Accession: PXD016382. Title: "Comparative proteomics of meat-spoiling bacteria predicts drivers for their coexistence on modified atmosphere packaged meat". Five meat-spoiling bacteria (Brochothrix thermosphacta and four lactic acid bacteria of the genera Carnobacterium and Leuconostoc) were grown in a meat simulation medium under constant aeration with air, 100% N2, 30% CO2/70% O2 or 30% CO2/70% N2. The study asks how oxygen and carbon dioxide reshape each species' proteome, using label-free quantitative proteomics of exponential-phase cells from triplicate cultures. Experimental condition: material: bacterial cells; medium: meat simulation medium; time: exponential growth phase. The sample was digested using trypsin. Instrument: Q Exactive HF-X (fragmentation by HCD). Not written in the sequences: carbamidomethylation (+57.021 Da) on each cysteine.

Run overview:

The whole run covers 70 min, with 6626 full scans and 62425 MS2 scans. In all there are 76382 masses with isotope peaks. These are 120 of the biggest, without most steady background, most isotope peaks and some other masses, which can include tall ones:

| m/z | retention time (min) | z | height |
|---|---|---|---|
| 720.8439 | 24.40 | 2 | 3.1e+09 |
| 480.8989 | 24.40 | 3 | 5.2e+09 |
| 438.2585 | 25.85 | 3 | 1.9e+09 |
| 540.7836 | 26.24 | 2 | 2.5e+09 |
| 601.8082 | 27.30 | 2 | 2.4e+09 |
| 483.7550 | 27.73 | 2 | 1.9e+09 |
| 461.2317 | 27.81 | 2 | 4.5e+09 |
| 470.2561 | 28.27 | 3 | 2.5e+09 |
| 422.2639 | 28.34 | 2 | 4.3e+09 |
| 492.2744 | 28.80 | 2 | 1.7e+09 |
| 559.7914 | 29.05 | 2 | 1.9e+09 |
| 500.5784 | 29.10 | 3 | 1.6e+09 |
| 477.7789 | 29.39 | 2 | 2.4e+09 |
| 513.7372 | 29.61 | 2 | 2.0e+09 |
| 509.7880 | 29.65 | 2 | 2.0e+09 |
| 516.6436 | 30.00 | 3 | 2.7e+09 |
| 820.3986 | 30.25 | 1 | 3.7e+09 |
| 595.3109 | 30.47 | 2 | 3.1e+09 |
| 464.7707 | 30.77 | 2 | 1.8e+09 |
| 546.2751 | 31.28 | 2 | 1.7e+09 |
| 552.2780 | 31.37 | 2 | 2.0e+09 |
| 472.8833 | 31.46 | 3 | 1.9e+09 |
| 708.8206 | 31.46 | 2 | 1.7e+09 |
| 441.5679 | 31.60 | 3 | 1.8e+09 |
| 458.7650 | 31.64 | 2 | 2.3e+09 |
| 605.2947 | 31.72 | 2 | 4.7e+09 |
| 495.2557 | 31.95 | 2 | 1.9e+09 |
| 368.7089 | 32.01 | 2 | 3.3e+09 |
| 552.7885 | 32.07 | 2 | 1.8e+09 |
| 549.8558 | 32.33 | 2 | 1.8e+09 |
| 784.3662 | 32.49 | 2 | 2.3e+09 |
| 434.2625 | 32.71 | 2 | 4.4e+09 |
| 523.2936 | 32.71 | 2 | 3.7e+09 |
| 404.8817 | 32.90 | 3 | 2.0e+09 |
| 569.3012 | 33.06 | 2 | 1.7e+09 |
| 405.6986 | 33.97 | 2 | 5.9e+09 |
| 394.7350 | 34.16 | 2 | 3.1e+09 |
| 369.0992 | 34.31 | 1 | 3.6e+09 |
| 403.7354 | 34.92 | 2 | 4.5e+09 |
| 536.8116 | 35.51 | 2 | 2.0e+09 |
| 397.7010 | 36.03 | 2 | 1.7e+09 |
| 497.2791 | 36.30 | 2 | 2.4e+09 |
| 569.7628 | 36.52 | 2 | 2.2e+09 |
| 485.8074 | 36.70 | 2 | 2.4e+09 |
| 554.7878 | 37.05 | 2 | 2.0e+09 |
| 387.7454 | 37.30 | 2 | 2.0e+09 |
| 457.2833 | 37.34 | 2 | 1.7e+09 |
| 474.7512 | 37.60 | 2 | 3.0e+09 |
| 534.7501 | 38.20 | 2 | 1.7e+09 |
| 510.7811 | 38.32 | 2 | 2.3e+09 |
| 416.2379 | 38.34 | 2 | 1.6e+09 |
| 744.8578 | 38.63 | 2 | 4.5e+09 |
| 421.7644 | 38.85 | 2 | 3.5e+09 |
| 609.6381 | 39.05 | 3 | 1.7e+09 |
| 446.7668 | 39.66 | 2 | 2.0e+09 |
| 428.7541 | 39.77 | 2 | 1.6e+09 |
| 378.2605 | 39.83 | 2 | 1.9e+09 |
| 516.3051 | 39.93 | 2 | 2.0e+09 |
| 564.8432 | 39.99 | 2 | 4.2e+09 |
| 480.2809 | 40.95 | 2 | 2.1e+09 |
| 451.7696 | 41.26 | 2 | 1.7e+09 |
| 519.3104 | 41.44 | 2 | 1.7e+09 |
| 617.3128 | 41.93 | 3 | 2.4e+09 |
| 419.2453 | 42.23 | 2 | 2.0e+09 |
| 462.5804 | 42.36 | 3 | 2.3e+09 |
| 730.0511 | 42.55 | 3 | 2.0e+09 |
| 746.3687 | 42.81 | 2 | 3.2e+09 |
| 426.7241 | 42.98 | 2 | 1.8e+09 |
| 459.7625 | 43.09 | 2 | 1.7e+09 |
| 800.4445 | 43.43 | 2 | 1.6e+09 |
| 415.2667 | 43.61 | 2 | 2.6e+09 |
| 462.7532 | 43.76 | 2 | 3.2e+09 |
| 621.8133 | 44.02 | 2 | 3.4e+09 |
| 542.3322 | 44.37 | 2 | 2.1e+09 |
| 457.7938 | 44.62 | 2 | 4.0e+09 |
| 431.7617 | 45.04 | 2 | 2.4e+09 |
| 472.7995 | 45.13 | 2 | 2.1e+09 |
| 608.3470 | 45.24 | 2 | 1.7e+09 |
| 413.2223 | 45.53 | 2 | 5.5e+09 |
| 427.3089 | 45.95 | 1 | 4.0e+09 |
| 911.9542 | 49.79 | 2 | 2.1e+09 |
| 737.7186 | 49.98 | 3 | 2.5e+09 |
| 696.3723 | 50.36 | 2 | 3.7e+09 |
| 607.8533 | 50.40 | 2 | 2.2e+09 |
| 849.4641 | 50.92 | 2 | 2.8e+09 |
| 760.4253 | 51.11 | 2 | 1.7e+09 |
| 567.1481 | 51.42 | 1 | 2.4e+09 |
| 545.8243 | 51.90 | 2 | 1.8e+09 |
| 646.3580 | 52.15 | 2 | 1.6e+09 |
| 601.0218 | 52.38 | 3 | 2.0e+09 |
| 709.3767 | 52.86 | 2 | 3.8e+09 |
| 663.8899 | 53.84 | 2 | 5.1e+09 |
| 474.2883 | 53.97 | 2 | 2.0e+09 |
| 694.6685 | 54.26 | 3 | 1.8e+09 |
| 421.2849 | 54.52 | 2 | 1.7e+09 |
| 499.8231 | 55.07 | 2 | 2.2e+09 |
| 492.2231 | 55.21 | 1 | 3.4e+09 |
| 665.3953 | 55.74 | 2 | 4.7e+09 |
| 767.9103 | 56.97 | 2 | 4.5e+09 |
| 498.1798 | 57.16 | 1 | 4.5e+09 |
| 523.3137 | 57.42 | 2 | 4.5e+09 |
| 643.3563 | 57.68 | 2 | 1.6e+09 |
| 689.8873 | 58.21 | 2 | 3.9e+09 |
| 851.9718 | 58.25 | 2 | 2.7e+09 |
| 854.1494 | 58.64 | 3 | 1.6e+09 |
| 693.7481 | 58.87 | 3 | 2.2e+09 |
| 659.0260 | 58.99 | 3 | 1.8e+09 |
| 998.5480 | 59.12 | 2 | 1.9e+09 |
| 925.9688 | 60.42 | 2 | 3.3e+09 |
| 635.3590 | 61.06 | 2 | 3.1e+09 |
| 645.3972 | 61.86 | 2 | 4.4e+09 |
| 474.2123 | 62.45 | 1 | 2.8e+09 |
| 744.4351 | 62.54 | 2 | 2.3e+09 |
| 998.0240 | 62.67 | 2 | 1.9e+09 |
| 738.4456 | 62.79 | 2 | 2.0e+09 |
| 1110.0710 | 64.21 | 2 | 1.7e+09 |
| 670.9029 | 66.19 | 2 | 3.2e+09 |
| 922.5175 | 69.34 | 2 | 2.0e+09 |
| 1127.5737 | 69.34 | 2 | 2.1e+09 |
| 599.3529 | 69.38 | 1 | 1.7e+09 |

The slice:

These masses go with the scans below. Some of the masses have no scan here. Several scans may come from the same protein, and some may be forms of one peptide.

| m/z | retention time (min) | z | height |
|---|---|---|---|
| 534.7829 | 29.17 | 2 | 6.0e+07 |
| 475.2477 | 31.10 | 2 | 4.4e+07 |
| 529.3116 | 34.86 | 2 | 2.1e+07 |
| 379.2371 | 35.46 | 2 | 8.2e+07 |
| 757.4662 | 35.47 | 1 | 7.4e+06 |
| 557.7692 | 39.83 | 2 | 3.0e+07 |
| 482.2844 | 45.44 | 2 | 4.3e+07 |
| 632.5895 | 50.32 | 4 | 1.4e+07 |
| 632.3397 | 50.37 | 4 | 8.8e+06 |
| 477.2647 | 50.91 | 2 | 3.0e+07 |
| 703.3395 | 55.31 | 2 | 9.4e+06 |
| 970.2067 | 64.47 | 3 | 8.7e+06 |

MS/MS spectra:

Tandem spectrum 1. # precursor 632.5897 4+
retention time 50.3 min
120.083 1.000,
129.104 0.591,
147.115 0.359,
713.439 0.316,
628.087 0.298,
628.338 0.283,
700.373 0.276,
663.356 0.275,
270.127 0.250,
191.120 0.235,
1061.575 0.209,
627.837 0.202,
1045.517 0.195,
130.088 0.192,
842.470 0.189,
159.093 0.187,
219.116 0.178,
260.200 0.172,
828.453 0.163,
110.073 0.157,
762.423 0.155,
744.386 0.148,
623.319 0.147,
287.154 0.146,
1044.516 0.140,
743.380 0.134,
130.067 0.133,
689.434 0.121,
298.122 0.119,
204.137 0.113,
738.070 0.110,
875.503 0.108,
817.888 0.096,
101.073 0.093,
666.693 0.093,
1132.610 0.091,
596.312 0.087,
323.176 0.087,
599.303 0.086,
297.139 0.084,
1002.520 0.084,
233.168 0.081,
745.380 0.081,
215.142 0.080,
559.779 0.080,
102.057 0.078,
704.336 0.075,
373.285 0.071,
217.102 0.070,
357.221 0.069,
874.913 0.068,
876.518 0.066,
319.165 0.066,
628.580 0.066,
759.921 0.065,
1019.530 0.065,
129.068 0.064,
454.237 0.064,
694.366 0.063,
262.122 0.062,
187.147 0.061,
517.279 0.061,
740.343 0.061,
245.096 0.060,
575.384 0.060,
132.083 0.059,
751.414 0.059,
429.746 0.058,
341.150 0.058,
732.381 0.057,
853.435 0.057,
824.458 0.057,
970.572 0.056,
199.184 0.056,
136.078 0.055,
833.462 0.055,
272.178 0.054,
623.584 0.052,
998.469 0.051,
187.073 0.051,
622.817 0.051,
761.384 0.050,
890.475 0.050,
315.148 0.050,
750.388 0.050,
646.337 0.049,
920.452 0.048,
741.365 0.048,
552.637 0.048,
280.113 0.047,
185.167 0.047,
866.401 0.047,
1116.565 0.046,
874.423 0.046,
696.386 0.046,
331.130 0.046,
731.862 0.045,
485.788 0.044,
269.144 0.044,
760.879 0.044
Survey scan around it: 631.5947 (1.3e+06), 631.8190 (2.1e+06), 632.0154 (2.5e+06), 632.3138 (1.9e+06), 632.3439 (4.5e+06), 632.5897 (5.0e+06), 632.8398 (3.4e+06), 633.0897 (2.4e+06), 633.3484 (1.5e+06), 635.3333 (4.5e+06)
Ranked matches:
- QWLTDNIHQYGSLKEPNELIK with an M+1 precursor - 0.99
Fragment annotation:
101.073,a1
102.057,E immonium
110.073,H immonium
129.104,y1-H2O
130.088,y1-NH3
136.078,Y immonium
147.115,y1
159.093,W immonium
187.147,y3 2+
260.200,y2
287.154,a2
297.139,b2-H2O
298.122,b2-NH3
315.148,b2
331.130,internal-TDN
341.150,internal-EPN
357.221,y6 2+
373.285,y3
454.237,internal-PNEL
485.788,y8 2+
552.637,y14 3+
559.779,b9-H2O 2+
627.837,p-H2O 4+
628.087,p-NH3 4+
628.338,p-NH3 4+ 13C
666.693,y17 3+
700.373,y18 3+
738.070,y19 3+
740.343,b6-H2O
751.414,y13-NH3 2+
759.921,y13 2+
824.458,y7-H2O
828.453,y14 2+
842.470,y7
853.435,b7-H2O
970.572,y8

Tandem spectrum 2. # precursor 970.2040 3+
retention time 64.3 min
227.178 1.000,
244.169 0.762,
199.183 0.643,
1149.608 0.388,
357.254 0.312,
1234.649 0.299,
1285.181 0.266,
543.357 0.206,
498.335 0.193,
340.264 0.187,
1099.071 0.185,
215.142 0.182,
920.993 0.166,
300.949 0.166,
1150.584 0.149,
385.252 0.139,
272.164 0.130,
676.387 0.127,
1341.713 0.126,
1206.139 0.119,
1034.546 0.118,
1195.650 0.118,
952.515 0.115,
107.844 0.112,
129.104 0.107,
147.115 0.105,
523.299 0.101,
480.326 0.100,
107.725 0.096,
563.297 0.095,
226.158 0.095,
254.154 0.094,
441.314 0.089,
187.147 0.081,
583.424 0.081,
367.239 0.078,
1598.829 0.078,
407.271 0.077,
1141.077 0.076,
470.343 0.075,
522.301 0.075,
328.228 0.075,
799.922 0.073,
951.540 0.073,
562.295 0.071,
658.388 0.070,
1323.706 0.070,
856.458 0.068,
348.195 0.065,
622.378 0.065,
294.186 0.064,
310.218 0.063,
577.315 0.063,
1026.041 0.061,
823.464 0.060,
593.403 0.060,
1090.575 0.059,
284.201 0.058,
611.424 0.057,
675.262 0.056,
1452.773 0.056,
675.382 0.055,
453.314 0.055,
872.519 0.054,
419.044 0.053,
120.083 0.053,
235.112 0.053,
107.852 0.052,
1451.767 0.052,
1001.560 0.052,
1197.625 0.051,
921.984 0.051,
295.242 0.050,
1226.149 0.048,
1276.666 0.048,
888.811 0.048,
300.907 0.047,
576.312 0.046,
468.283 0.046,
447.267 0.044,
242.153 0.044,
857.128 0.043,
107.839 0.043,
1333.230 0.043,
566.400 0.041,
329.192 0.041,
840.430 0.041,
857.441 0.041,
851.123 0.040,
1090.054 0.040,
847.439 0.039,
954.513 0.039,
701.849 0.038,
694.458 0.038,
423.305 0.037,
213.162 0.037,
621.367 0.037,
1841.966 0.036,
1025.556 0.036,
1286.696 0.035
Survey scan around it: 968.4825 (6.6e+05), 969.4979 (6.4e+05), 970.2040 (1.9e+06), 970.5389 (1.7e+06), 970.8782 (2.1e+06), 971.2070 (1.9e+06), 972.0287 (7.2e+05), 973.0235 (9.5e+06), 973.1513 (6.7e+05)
Ranked matches:
- LLLTGLTEQVELFQQGHETIDSVLPK - 0.99
Fragment annotation:
120.083,F immonium
129.104,y1-H2O
147.115,y1
187.147,internal-LT-CO
199.183,a2
213.162,internal-VL
215.142,internal-LT
226.158,y2-H2O
227.178,b2
244.169,y2
254.154,internal-LTG-H2O
272.164,internal-LTG
310.218,internal-VLP
328.228,internal-LLT
340.264,b3
357.254,y3
385.252,internal-LLTG
423.305,b4-H2O
441.314,b4
470.343,a5
480.326,b5-H2O
498.335,b5
543.357,y5
583.424,a6
593.403,b6-H2O
611.424,b6
658.388,y6
694.458,b7-H2O
799.922,y14 2+
856.458,y15 2+
872.519,y8
920.993,y16 2+
954.513,b17 2+
1001.560,y9
1025.556,y18-H2O 2+
1026.041,y18-NH3 2+
1034.546,y18 2+
1090.054,y19-H2O 2+
1090.575,y19-NH3 2+
1099.071,y19 2+
1141.077,y20-NH3 2+
1149.608,y20 2+
1195.650,y11
1197.625,y21-NH3 2+
1206.139,y21 2+
1226.149,y22-NH3 2+
1234.649,y22 2+
1276.666,b23 2+
1285.181,y23 2+
1323.706,y12
1333.230,b24 2+
1341.713,y24 2+
1451.767,y13
1452.773,y13 13C
1598.829,y14

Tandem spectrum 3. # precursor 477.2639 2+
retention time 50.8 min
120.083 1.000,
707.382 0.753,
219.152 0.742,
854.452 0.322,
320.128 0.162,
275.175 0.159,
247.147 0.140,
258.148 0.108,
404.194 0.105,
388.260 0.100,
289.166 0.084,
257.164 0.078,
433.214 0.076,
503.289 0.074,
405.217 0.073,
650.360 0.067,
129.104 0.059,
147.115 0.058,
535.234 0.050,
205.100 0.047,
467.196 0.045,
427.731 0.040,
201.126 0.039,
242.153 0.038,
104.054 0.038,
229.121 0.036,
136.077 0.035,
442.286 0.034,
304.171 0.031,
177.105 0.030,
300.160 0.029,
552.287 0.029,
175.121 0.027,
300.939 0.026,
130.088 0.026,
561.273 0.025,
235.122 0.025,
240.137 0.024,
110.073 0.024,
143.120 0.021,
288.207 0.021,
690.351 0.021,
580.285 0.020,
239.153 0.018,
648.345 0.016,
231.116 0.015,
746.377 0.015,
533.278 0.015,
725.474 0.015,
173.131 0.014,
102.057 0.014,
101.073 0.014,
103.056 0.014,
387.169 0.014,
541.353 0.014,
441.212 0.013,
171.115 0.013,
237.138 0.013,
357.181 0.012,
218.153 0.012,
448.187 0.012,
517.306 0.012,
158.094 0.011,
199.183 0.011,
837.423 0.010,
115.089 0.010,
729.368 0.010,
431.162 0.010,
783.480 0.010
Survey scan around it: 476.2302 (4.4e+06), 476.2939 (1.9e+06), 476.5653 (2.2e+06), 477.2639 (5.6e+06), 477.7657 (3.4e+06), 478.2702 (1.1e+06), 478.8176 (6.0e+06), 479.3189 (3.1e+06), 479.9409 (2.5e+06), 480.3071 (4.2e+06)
Ranked matches:
- VFGFDIQK - 0.99
Fragment annotation:
101.073,Q immonium
120.083,F immonium
129.104,y1-H2O
130.088,y1-NH3
147.115,y1
177.105,internal-FG-CO
201.126,internal-DI-CO
205.100,internal-FG
219.152,a2
229.121,internal-DI
242.153,internal-IQ
247.147,b2
257.164,y2-H2O
258.148,y2-NH3
275.175,y2
304.171,b3
320.128,internal-GFD
357.181,internal-DIQ
388.260,y3
427.731,y7 2+
433.214,internal-GFDI
467.196,internal-FGFD
503.289,y4
650.360,y5
690.351,y6-NH3
707.382,y6
837.423,y7-NH3
854.452,y7

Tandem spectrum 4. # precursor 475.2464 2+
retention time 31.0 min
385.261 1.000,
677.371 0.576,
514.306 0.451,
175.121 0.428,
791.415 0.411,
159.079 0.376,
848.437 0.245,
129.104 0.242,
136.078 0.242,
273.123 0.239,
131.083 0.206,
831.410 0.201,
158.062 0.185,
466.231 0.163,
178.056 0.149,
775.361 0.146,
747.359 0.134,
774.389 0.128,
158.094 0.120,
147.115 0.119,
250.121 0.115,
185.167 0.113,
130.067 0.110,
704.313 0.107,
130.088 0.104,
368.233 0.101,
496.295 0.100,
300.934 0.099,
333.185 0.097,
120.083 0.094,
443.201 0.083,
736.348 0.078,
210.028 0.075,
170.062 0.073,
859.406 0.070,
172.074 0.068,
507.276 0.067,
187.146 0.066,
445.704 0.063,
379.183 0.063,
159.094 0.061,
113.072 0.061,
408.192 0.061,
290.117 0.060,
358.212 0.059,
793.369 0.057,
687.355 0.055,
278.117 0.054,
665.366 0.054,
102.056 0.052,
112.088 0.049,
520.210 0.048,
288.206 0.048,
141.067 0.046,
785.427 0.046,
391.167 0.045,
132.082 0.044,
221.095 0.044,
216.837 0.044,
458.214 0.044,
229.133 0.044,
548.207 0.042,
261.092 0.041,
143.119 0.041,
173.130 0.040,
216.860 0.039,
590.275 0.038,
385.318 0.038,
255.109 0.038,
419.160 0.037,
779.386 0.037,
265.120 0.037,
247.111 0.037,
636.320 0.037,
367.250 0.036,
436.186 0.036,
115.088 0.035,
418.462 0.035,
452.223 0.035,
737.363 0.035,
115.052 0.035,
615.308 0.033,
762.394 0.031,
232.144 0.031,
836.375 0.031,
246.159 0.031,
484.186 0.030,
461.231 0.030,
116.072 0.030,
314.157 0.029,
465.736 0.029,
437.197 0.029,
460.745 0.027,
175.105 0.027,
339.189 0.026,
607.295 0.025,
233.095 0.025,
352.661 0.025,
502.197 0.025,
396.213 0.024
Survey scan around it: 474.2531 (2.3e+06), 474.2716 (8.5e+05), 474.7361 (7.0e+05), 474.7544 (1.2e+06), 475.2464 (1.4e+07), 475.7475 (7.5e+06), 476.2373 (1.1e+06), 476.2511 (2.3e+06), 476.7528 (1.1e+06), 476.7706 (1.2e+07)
Ranked matches:
- TGNYEPIR - 0.99
Fragment annotation:
102.056,E immonium
112.088,R-NH3 immonium
131.083,a2
136.078,Y immonium
141.067,b2-H2O
158.094,y1-NH3
159.079,b2
172.074,internal-GN
175.121,y1
250.121,internal-NY-CO
255.109,b3-H2O
273.123,b3
278.117,internal-NY
288.206,y2
339.189,y5 2+
367.250,y3-H2O
368.233,y3-NH3
385.261,y3
396.213,y6 2+
408.192,a4
419.160,b4-NH3
436.186,b4
496.295,y4-H2O
514.306,y4
548.207,b5-NH3
677.371,y5
774.389,y6-NH3
791.415,y6
831.410,y7-NH3
848.437,y7

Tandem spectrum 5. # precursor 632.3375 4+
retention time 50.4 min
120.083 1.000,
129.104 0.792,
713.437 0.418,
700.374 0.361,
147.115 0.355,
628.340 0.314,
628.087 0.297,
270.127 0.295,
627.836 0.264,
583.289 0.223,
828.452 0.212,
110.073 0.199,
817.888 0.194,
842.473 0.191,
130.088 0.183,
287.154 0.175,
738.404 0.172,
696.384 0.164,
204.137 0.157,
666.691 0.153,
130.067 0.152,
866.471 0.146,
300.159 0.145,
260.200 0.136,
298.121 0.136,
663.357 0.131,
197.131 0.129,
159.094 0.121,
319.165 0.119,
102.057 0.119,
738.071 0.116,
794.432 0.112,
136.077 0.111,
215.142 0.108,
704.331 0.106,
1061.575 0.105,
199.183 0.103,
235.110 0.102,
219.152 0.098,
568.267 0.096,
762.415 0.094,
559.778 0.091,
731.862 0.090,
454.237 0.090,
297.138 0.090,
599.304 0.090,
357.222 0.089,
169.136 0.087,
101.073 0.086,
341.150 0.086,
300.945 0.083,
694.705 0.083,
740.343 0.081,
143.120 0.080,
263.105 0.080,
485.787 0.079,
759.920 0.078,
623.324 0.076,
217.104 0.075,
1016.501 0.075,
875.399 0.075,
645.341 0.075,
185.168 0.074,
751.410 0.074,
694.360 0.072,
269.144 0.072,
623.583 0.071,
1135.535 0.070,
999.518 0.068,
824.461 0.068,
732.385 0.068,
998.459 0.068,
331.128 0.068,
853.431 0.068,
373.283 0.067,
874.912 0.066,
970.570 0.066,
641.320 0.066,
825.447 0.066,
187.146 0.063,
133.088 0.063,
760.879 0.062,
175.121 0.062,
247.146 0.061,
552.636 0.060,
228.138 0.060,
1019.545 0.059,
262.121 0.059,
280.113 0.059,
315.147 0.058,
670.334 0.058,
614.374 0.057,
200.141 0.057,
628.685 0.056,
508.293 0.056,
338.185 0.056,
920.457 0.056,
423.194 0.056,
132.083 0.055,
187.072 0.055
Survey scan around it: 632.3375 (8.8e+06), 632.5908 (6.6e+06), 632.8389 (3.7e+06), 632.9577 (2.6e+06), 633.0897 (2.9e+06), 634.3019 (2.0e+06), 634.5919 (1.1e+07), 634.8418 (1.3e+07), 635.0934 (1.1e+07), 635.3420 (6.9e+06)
Ranked matches:
- QWLTDNIHQYGSLKEPNELIK - 0.99
Fragment annotation:
101.073,a1
102.057,E immonium
110.073,H immonium
129.104,y1-H2O
130.088,y1-NH3
136.077,Y immonium
147.115,y1
159.094,W immonium
187.146,y3 2+
260.200,y2
287.154,a2
297.138,b2-H2O
298.121,b2-NH3
315.147,b2
331.128,internal-TDN
341.150,internal-EPN
357.222,y6 2+
373.283,y3
454.237,internal-PNEL
485.787,y8 2+
552.636,y14 3+
559.778,b9-H2O 2+
627.836,p-H2O 4+
628.087,p-NH3 4+
628.340,y16 3+
641.320,b10-H2O 2+
666.691,y17 3+
700.374,y18 3+
738.071,y19 3+
738.404,y19 3+ 13C
740.343,b6-H2O
751.410,y13-NH3 2+
759.920,y13 2+
824.461,y7-H2O
825.447,y7-NH3
828.452,y14 2+
842.473,y7
853.431,b7-H2O
970.570,y8
999.518,y17 2+

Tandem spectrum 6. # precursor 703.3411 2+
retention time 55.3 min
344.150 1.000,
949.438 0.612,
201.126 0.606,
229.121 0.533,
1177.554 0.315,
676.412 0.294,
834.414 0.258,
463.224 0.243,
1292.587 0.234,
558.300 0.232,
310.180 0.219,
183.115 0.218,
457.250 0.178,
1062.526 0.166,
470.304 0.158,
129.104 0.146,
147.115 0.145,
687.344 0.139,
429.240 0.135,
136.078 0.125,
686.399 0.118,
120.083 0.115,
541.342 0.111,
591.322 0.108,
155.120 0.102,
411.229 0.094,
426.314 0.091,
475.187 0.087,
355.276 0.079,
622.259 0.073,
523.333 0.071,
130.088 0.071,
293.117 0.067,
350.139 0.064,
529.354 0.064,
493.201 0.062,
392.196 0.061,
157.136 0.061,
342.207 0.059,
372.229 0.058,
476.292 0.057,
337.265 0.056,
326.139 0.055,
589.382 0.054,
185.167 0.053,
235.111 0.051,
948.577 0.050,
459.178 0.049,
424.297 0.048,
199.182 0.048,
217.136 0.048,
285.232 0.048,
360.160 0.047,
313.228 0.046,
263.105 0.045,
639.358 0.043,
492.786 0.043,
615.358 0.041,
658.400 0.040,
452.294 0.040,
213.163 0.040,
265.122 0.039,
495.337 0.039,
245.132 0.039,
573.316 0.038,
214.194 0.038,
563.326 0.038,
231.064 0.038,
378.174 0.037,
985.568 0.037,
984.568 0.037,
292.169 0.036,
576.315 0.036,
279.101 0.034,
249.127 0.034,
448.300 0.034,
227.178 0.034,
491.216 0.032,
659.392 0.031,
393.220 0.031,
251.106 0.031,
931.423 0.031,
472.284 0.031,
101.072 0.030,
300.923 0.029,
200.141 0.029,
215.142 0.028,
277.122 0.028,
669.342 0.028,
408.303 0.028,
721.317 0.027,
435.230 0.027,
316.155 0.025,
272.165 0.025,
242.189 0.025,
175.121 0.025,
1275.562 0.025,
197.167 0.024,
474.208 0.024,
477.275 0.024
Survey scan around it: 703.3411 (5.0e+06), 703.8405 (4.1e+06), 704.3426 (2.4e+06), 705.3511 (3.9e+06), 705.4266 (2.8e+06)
Ranked matches:
- LDDIDFETFYK - 0.99
Fragment annotation:
120.083,F immonium
129.104,y1-H2O
130.088,y1-NH3
136.078,Y immonium
147.115,y1
201.126,a2
229.121,b2
231.064,internal-DD
235.111,internal-DF-CO
249.127,internal-TF
263.105,internal-DF
277.122,internal-FE
292.169,y2-H2O
310.180,y2
316.155,a3
326.139,b3-H2O
344.150,b3
360.160,internal-FET-H2O
378.174,internal-FET
457.250,y3
459.178,internal-DDID
491.216,internal-DIDF
493.201,internal-DFET
558.300,y4
687.344,y5
834.414,y6
931.423,y7-H2O
949.438,y7
1062.526,y8
1177.554,y9
1275.562,y10-NH3
1292.587,y10

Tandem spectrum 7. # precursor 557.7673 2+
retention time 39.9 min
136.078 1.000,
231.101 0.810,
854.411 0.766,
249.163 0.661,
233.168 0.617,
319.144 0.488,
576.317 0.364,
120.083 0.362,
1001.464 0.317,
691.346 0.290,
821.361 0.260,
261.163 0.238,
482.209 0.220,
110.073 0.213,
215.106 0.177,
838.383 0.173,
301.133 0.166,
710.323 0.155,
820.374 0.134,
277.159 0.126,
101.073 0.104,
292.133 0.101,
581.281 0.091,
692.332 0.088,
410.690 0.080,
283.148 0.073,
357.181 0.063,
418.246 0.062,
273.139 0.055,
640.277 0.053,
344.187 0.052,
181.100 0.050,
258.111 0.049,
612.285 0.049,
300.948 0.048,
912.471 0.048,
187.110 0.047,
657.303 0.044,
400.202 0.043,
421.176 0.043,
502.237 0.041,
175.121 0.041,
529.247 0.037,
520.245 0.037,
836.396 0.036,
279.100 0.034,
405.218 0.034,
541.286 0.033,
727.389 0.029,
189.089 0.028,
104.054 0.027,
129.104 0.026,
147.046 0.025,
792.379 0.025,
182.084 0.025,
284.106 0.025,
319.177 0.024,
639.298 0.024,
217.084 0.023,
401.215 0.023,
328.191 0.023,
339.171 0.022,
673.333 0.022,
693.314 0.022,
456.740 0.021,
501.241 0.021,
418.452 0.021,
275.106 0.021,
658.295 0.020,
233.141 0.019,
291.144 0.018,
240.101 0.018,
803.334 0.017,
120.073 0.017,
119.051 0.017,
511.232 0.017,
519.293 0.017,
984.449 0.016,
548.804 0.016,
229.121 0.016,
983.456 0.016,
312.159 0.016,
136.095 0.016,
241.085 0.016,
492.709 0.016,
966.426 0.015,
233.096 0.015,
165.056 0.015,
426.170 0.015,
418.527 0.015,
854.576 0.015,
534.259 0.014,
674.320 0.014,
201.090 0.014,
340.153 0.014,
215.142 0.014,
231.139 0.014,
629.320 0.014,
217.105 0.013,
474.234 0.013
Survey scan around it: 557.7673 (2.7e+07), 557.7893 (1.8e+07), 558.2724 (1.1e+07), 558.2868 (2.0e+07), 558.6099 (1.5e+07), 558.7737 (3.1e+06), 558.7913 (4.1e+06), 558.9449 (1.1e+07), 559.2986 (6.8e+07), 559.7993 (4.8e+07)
Ranked matches:
- IYQEVYHY - 0.90
Fragment annotation:
101.073,Q immonium
110.073,H immonium
136.078,Y immonium
182.084,y1
249.163,a2
277.159,b2
291.144,y4 2+
301.133,y2-H2O
319.144,y2
339.171,internal-QEV-H2O
357.181,internal-QEV
400.202,internal-VYH
405.218,b3
410.690,y6-H2O 2+
421.176,internal-YQE
482.209,y3
520.245,internal-YQEV
529.247,internal-EVYH
534.259,b4
581.281,y4
710.323,y5
820.374,y6-H2O
821.361,y6-NH3
838.383,y6
Probable co-eluting peptide: IFYDGTVGSR, charge 2, m/z 557.79; its peaks: y1 175.121, b2 261.163, y3 319.177, y4 418.246, y5 519.293, y6 576.317, y7 691.346, y8 854.411

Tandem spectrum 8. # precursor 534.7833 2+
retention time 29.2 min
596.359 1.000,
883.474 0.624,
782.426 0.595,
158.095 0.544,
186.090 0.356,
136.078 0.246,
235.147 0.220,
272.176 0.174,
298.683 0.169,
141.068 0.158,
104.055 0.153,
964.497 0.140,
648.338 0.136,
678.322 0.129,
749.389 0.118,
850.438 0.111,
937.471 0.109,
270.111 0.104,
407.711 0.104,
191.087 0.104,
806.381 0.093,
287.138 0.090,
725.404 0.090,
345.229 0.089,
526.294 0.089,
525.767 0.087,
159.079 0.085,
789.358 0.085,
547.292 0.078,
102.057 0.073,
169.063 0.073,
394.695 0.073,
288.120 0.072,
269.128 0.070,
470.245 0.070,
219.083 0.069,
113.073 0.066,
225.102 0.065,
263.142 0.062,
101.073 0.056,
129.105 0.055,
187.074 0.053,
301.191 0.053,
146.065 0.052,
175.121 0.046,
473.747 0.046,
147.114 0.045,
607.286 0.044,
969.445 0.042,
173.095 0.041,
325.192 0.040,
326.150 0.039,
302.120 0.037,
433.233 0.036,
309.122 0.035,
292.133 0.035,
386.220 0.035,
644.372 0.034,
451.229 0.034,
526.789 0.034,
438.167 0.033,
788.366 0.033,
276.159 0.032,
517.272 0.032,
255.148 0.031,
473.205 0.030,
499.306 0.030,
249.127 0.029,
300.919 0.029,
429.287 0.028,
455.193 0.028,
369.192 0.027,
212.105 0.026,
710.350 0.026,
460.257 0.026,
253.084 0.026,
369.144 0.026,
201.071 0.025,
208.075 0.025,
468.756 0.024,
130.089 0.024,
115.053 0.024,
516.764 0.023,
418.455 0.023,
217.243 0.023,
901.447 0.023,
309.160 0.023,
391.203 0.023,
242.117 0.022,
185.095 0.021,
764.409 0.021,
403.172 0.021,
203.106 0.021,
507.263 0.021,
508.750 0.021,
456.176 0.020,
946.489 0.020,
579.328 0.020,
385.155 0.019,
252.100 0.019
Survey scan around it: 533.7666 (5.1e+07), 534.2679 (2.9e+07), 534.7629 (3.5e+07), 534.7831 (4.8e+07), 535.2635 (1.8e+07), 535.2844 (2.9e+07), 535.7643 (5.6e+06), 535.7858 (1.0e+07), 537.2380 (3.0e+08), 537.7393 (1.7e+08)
Ranked matches:
- NATGEPLNPR - 0.99
Fragment annotation:
102.057,E immonium
141.068,internal-TG-H2O
158.095,a2
159.079,internal-TG
169.063,b2-NH3
173.095,internal-AT
175.121,y1
186.090,b2
187.074,internal-GE
212.105,internal-NP
255.148,y2-NH3
269.128,b3-H2O
270.111,b3-NH3
272.176,y2
287.138,b3
288.120,internal-TGE
298.683,y5 2+
325.192,internal-PLN
326.150,b4-H2O
369.192,y3-NH3
386.220,y3
433.233,y8-H2O 2+
455.193,b5-H2O
456.176,b5-NH3
468.756,y9-H2O 2+
473.205,b5
499.306,y4
579.328,y5-NH3
596.359,y5
725.404,y6
764.409,y7-H2O
782.426,y7
883.474,y8

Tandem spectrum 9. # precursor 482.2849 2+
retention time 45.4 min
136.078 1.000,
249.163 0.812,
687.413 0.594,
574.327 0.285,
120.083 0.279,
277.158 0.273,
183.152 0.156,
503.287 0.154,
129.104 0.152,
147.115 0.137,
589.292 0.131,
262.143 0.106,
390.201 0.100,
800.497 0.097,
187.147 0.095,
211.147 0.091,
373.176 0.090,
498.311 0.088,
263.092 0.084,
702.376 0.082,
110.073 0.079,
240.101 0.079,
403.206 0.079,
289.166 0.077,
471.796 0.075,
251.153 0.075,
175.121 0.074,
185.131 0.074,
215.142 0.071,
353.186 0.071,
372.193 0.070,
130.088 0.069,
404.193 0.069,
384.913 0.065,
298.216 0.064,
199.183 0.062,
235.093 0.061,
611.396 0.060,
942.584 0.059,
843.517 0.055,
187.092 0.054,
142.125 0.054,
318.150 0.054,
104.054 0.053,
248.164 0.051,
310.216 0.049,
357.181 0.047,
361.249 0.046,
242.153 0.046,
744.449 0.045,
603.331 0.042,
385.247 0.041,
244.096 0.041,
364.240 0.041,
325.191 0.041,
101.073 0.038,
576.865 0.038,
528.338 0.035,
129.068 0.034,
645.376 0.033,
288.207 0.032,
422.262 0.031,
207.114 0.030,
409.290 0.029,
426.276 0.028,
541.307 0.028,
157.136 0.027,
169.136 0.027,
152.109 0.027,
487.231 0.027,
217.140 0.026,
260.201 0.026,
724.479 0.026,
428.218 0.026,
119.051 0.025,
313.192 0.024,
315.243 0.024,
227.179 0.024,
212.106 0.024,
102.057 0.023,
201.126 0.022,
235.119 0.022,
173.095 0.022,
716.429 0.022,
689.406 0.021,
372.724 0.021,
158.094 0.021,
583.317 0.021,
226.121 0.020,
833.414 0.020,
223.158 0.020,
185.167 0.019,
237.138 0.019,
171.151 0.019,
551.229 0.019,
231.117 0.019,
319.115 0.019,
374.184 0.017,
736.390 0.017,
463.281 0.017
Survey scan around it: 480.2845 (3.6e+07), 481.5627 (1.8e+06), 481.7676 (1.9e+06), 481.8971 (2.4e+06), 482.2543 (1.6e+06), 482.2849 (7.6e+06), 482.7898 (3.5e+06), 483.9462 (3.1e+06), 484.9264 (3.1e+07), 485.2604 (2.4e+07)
Ranked matches:
- YLLALQDK - 0.99
Fragment annotation:
101.073,Q immonium
129.104,y1-H2O
130.088,y1-NH3
136.078,Y immonium
147.115,y1
157.136,internal-LA-CO
185.131,internal-LA
199.183,internal-LL-CO
227.179,internal-LL
242.153,internal-LQ
244.096,internal-QD
249.163,a2
262.143,y2
277.158,b2
298.216,internal-LLA
313.192,internal-ALQ
357.181,internal-LQD
372.193,y3-H2O
373.176,y3-NH3
390.201,y3
426.276,internal-LALQ
428.218,internal-ALQD
503.287,y4
574.327,y5
687.413,y6
800.497,y7

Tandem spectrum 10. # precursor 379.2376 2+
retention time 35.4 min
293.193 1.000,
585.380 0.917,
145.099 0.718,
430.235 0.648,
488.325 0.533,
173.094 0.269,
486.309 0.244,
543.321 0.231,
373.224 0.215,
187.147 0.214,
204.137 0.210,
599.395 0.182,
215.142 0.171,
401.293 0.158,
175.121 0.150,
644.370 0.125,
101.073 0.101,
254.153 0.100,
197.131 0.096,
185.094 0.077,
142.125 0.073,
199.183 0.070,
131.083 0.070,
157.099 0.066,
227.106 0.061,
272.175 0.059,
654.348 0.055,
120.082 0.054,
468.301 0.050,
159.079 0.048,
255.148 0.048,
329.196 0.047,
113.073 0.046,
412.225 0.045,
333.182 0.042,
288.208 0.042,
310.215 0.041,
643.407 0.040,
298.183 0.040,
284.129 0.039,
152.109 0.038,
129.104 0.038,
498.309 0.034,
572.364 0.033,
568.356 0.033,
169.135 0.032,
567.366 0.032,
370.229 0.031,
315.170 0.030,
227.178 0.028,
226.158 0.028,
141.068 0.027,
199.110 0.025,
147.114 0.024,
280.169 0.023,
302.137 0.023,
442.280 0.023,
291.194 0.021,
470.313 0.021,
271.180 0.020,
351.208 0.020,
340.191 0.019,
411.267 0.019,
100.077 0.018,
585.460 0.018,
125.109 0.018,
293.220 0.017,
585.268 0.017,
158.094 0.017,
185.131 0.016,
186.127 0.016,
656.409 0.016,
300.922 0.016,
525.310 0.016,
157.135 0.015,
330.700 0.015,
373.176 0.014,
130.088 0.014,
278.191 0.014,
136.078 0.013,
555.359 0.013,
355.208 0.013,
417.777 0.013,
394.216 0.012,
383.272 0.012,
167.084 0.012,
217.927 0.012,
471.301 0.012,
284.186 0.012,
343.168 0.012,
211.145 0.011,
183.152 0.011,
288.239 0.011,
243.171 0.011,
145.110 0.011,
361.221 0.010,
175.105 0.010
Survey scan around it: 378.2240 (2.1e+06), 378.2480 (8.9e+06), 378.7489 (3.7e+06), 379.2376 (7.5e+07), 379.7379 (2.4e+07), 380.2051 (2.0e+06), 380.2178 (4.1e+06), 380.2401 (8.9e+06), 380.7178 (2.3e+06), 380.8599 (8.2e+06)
Ranked matches:
- TAPSLIR - 0.99
Fragment annotation:
145.099,a2
157.099,internal-PS-CO
158.094,y1-NH3
167.084,internal-PS-H2O
173.094,b2
175.121,y1
185.094,internal-PS
199.183,internal-LI-CO
227.178,internal-LI
271.180,y2-NH3
280.169,internal-PSL-H2O
284.186,y5-H2O 2+
288.208,y2
293.193,y5 2+
298.183,internal-PSL
370.229,p-H2O 2+
401.293,y3
411.267,internal-PSLI
470.313,y4-H2O
471.301,y4-NH3
488.325,y4
567.366,y5-H2O
568.356,y5-NH3
585.380,y5

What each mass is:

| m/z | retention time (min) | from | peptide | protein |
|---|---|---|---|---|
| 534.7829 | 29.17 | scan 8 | NATGEPLNPR | Metal-dependent carboxypeptidase (A0AAW9K7C6) |
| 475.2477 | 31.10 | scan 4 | TGNYEPIR | Metal-dependent carboxypeptidase (A0AAW9K7C6) |
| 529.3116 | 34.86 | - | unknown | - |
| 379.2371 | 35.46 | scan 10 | TAPSLIR | Metal-dependent carboxypeptidase (A0AAW9K7C6) |
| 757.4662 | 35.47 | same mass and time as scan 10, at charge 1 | TAPSLIR | Metal-dependent carboxypeptidase (A0AAW9K7C6) |
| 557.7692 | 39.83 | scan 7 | IYQEVYHY | Metal-dependent carboxypeptidase (A0AAW9K7C6) |
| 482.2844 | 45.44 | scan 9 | YLLALQDK | Metal-dependent carboxypeptidase (A0AAW9K7C6) |
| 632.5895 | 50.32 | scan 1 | QWLTDNIHQYGSLKEPNELIK with an M+1 precursor | Metal-dependent carboxypeptidase (A0AAW9K7C6) |
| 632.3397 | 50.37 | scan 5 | QWLTDNIHQYGSLKEPNELIK | Metal-dependent carboxypeptidase (A0AAW9K7C6) |
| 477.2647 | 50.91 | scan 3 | VFGFDIQK | Class I SAM-dependent methyltransferase (A0AAW9KD34) |
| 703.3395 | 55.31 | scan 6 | LDDIDFETFYK | Metal-dependent carboxypeptidase (A0AAW9K7C6) |
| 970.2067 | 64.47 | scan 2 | LLLTGLTEQVELFQQGHETIDSVLPK | Class I SAM-dependent methyltransferase (A0AAW9KD34) |

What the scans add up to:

- Scans 1, 4, 5, 6, 7, 8, 9 and 10: 7 peptides of Metal-dependent carboxypeptidase (RAK27_17710, A0AAW9K7C6). These scans cover residues 329-339, 344-350 and 448-502 of its 502 residues.
- Scans 2 and 3: 2 peptides of Class I SAM-dependent methyltransferase (RAK27_15310, A0AAW9KD34). These scans cover residues 47-54 and 64-89 of its 187 residues.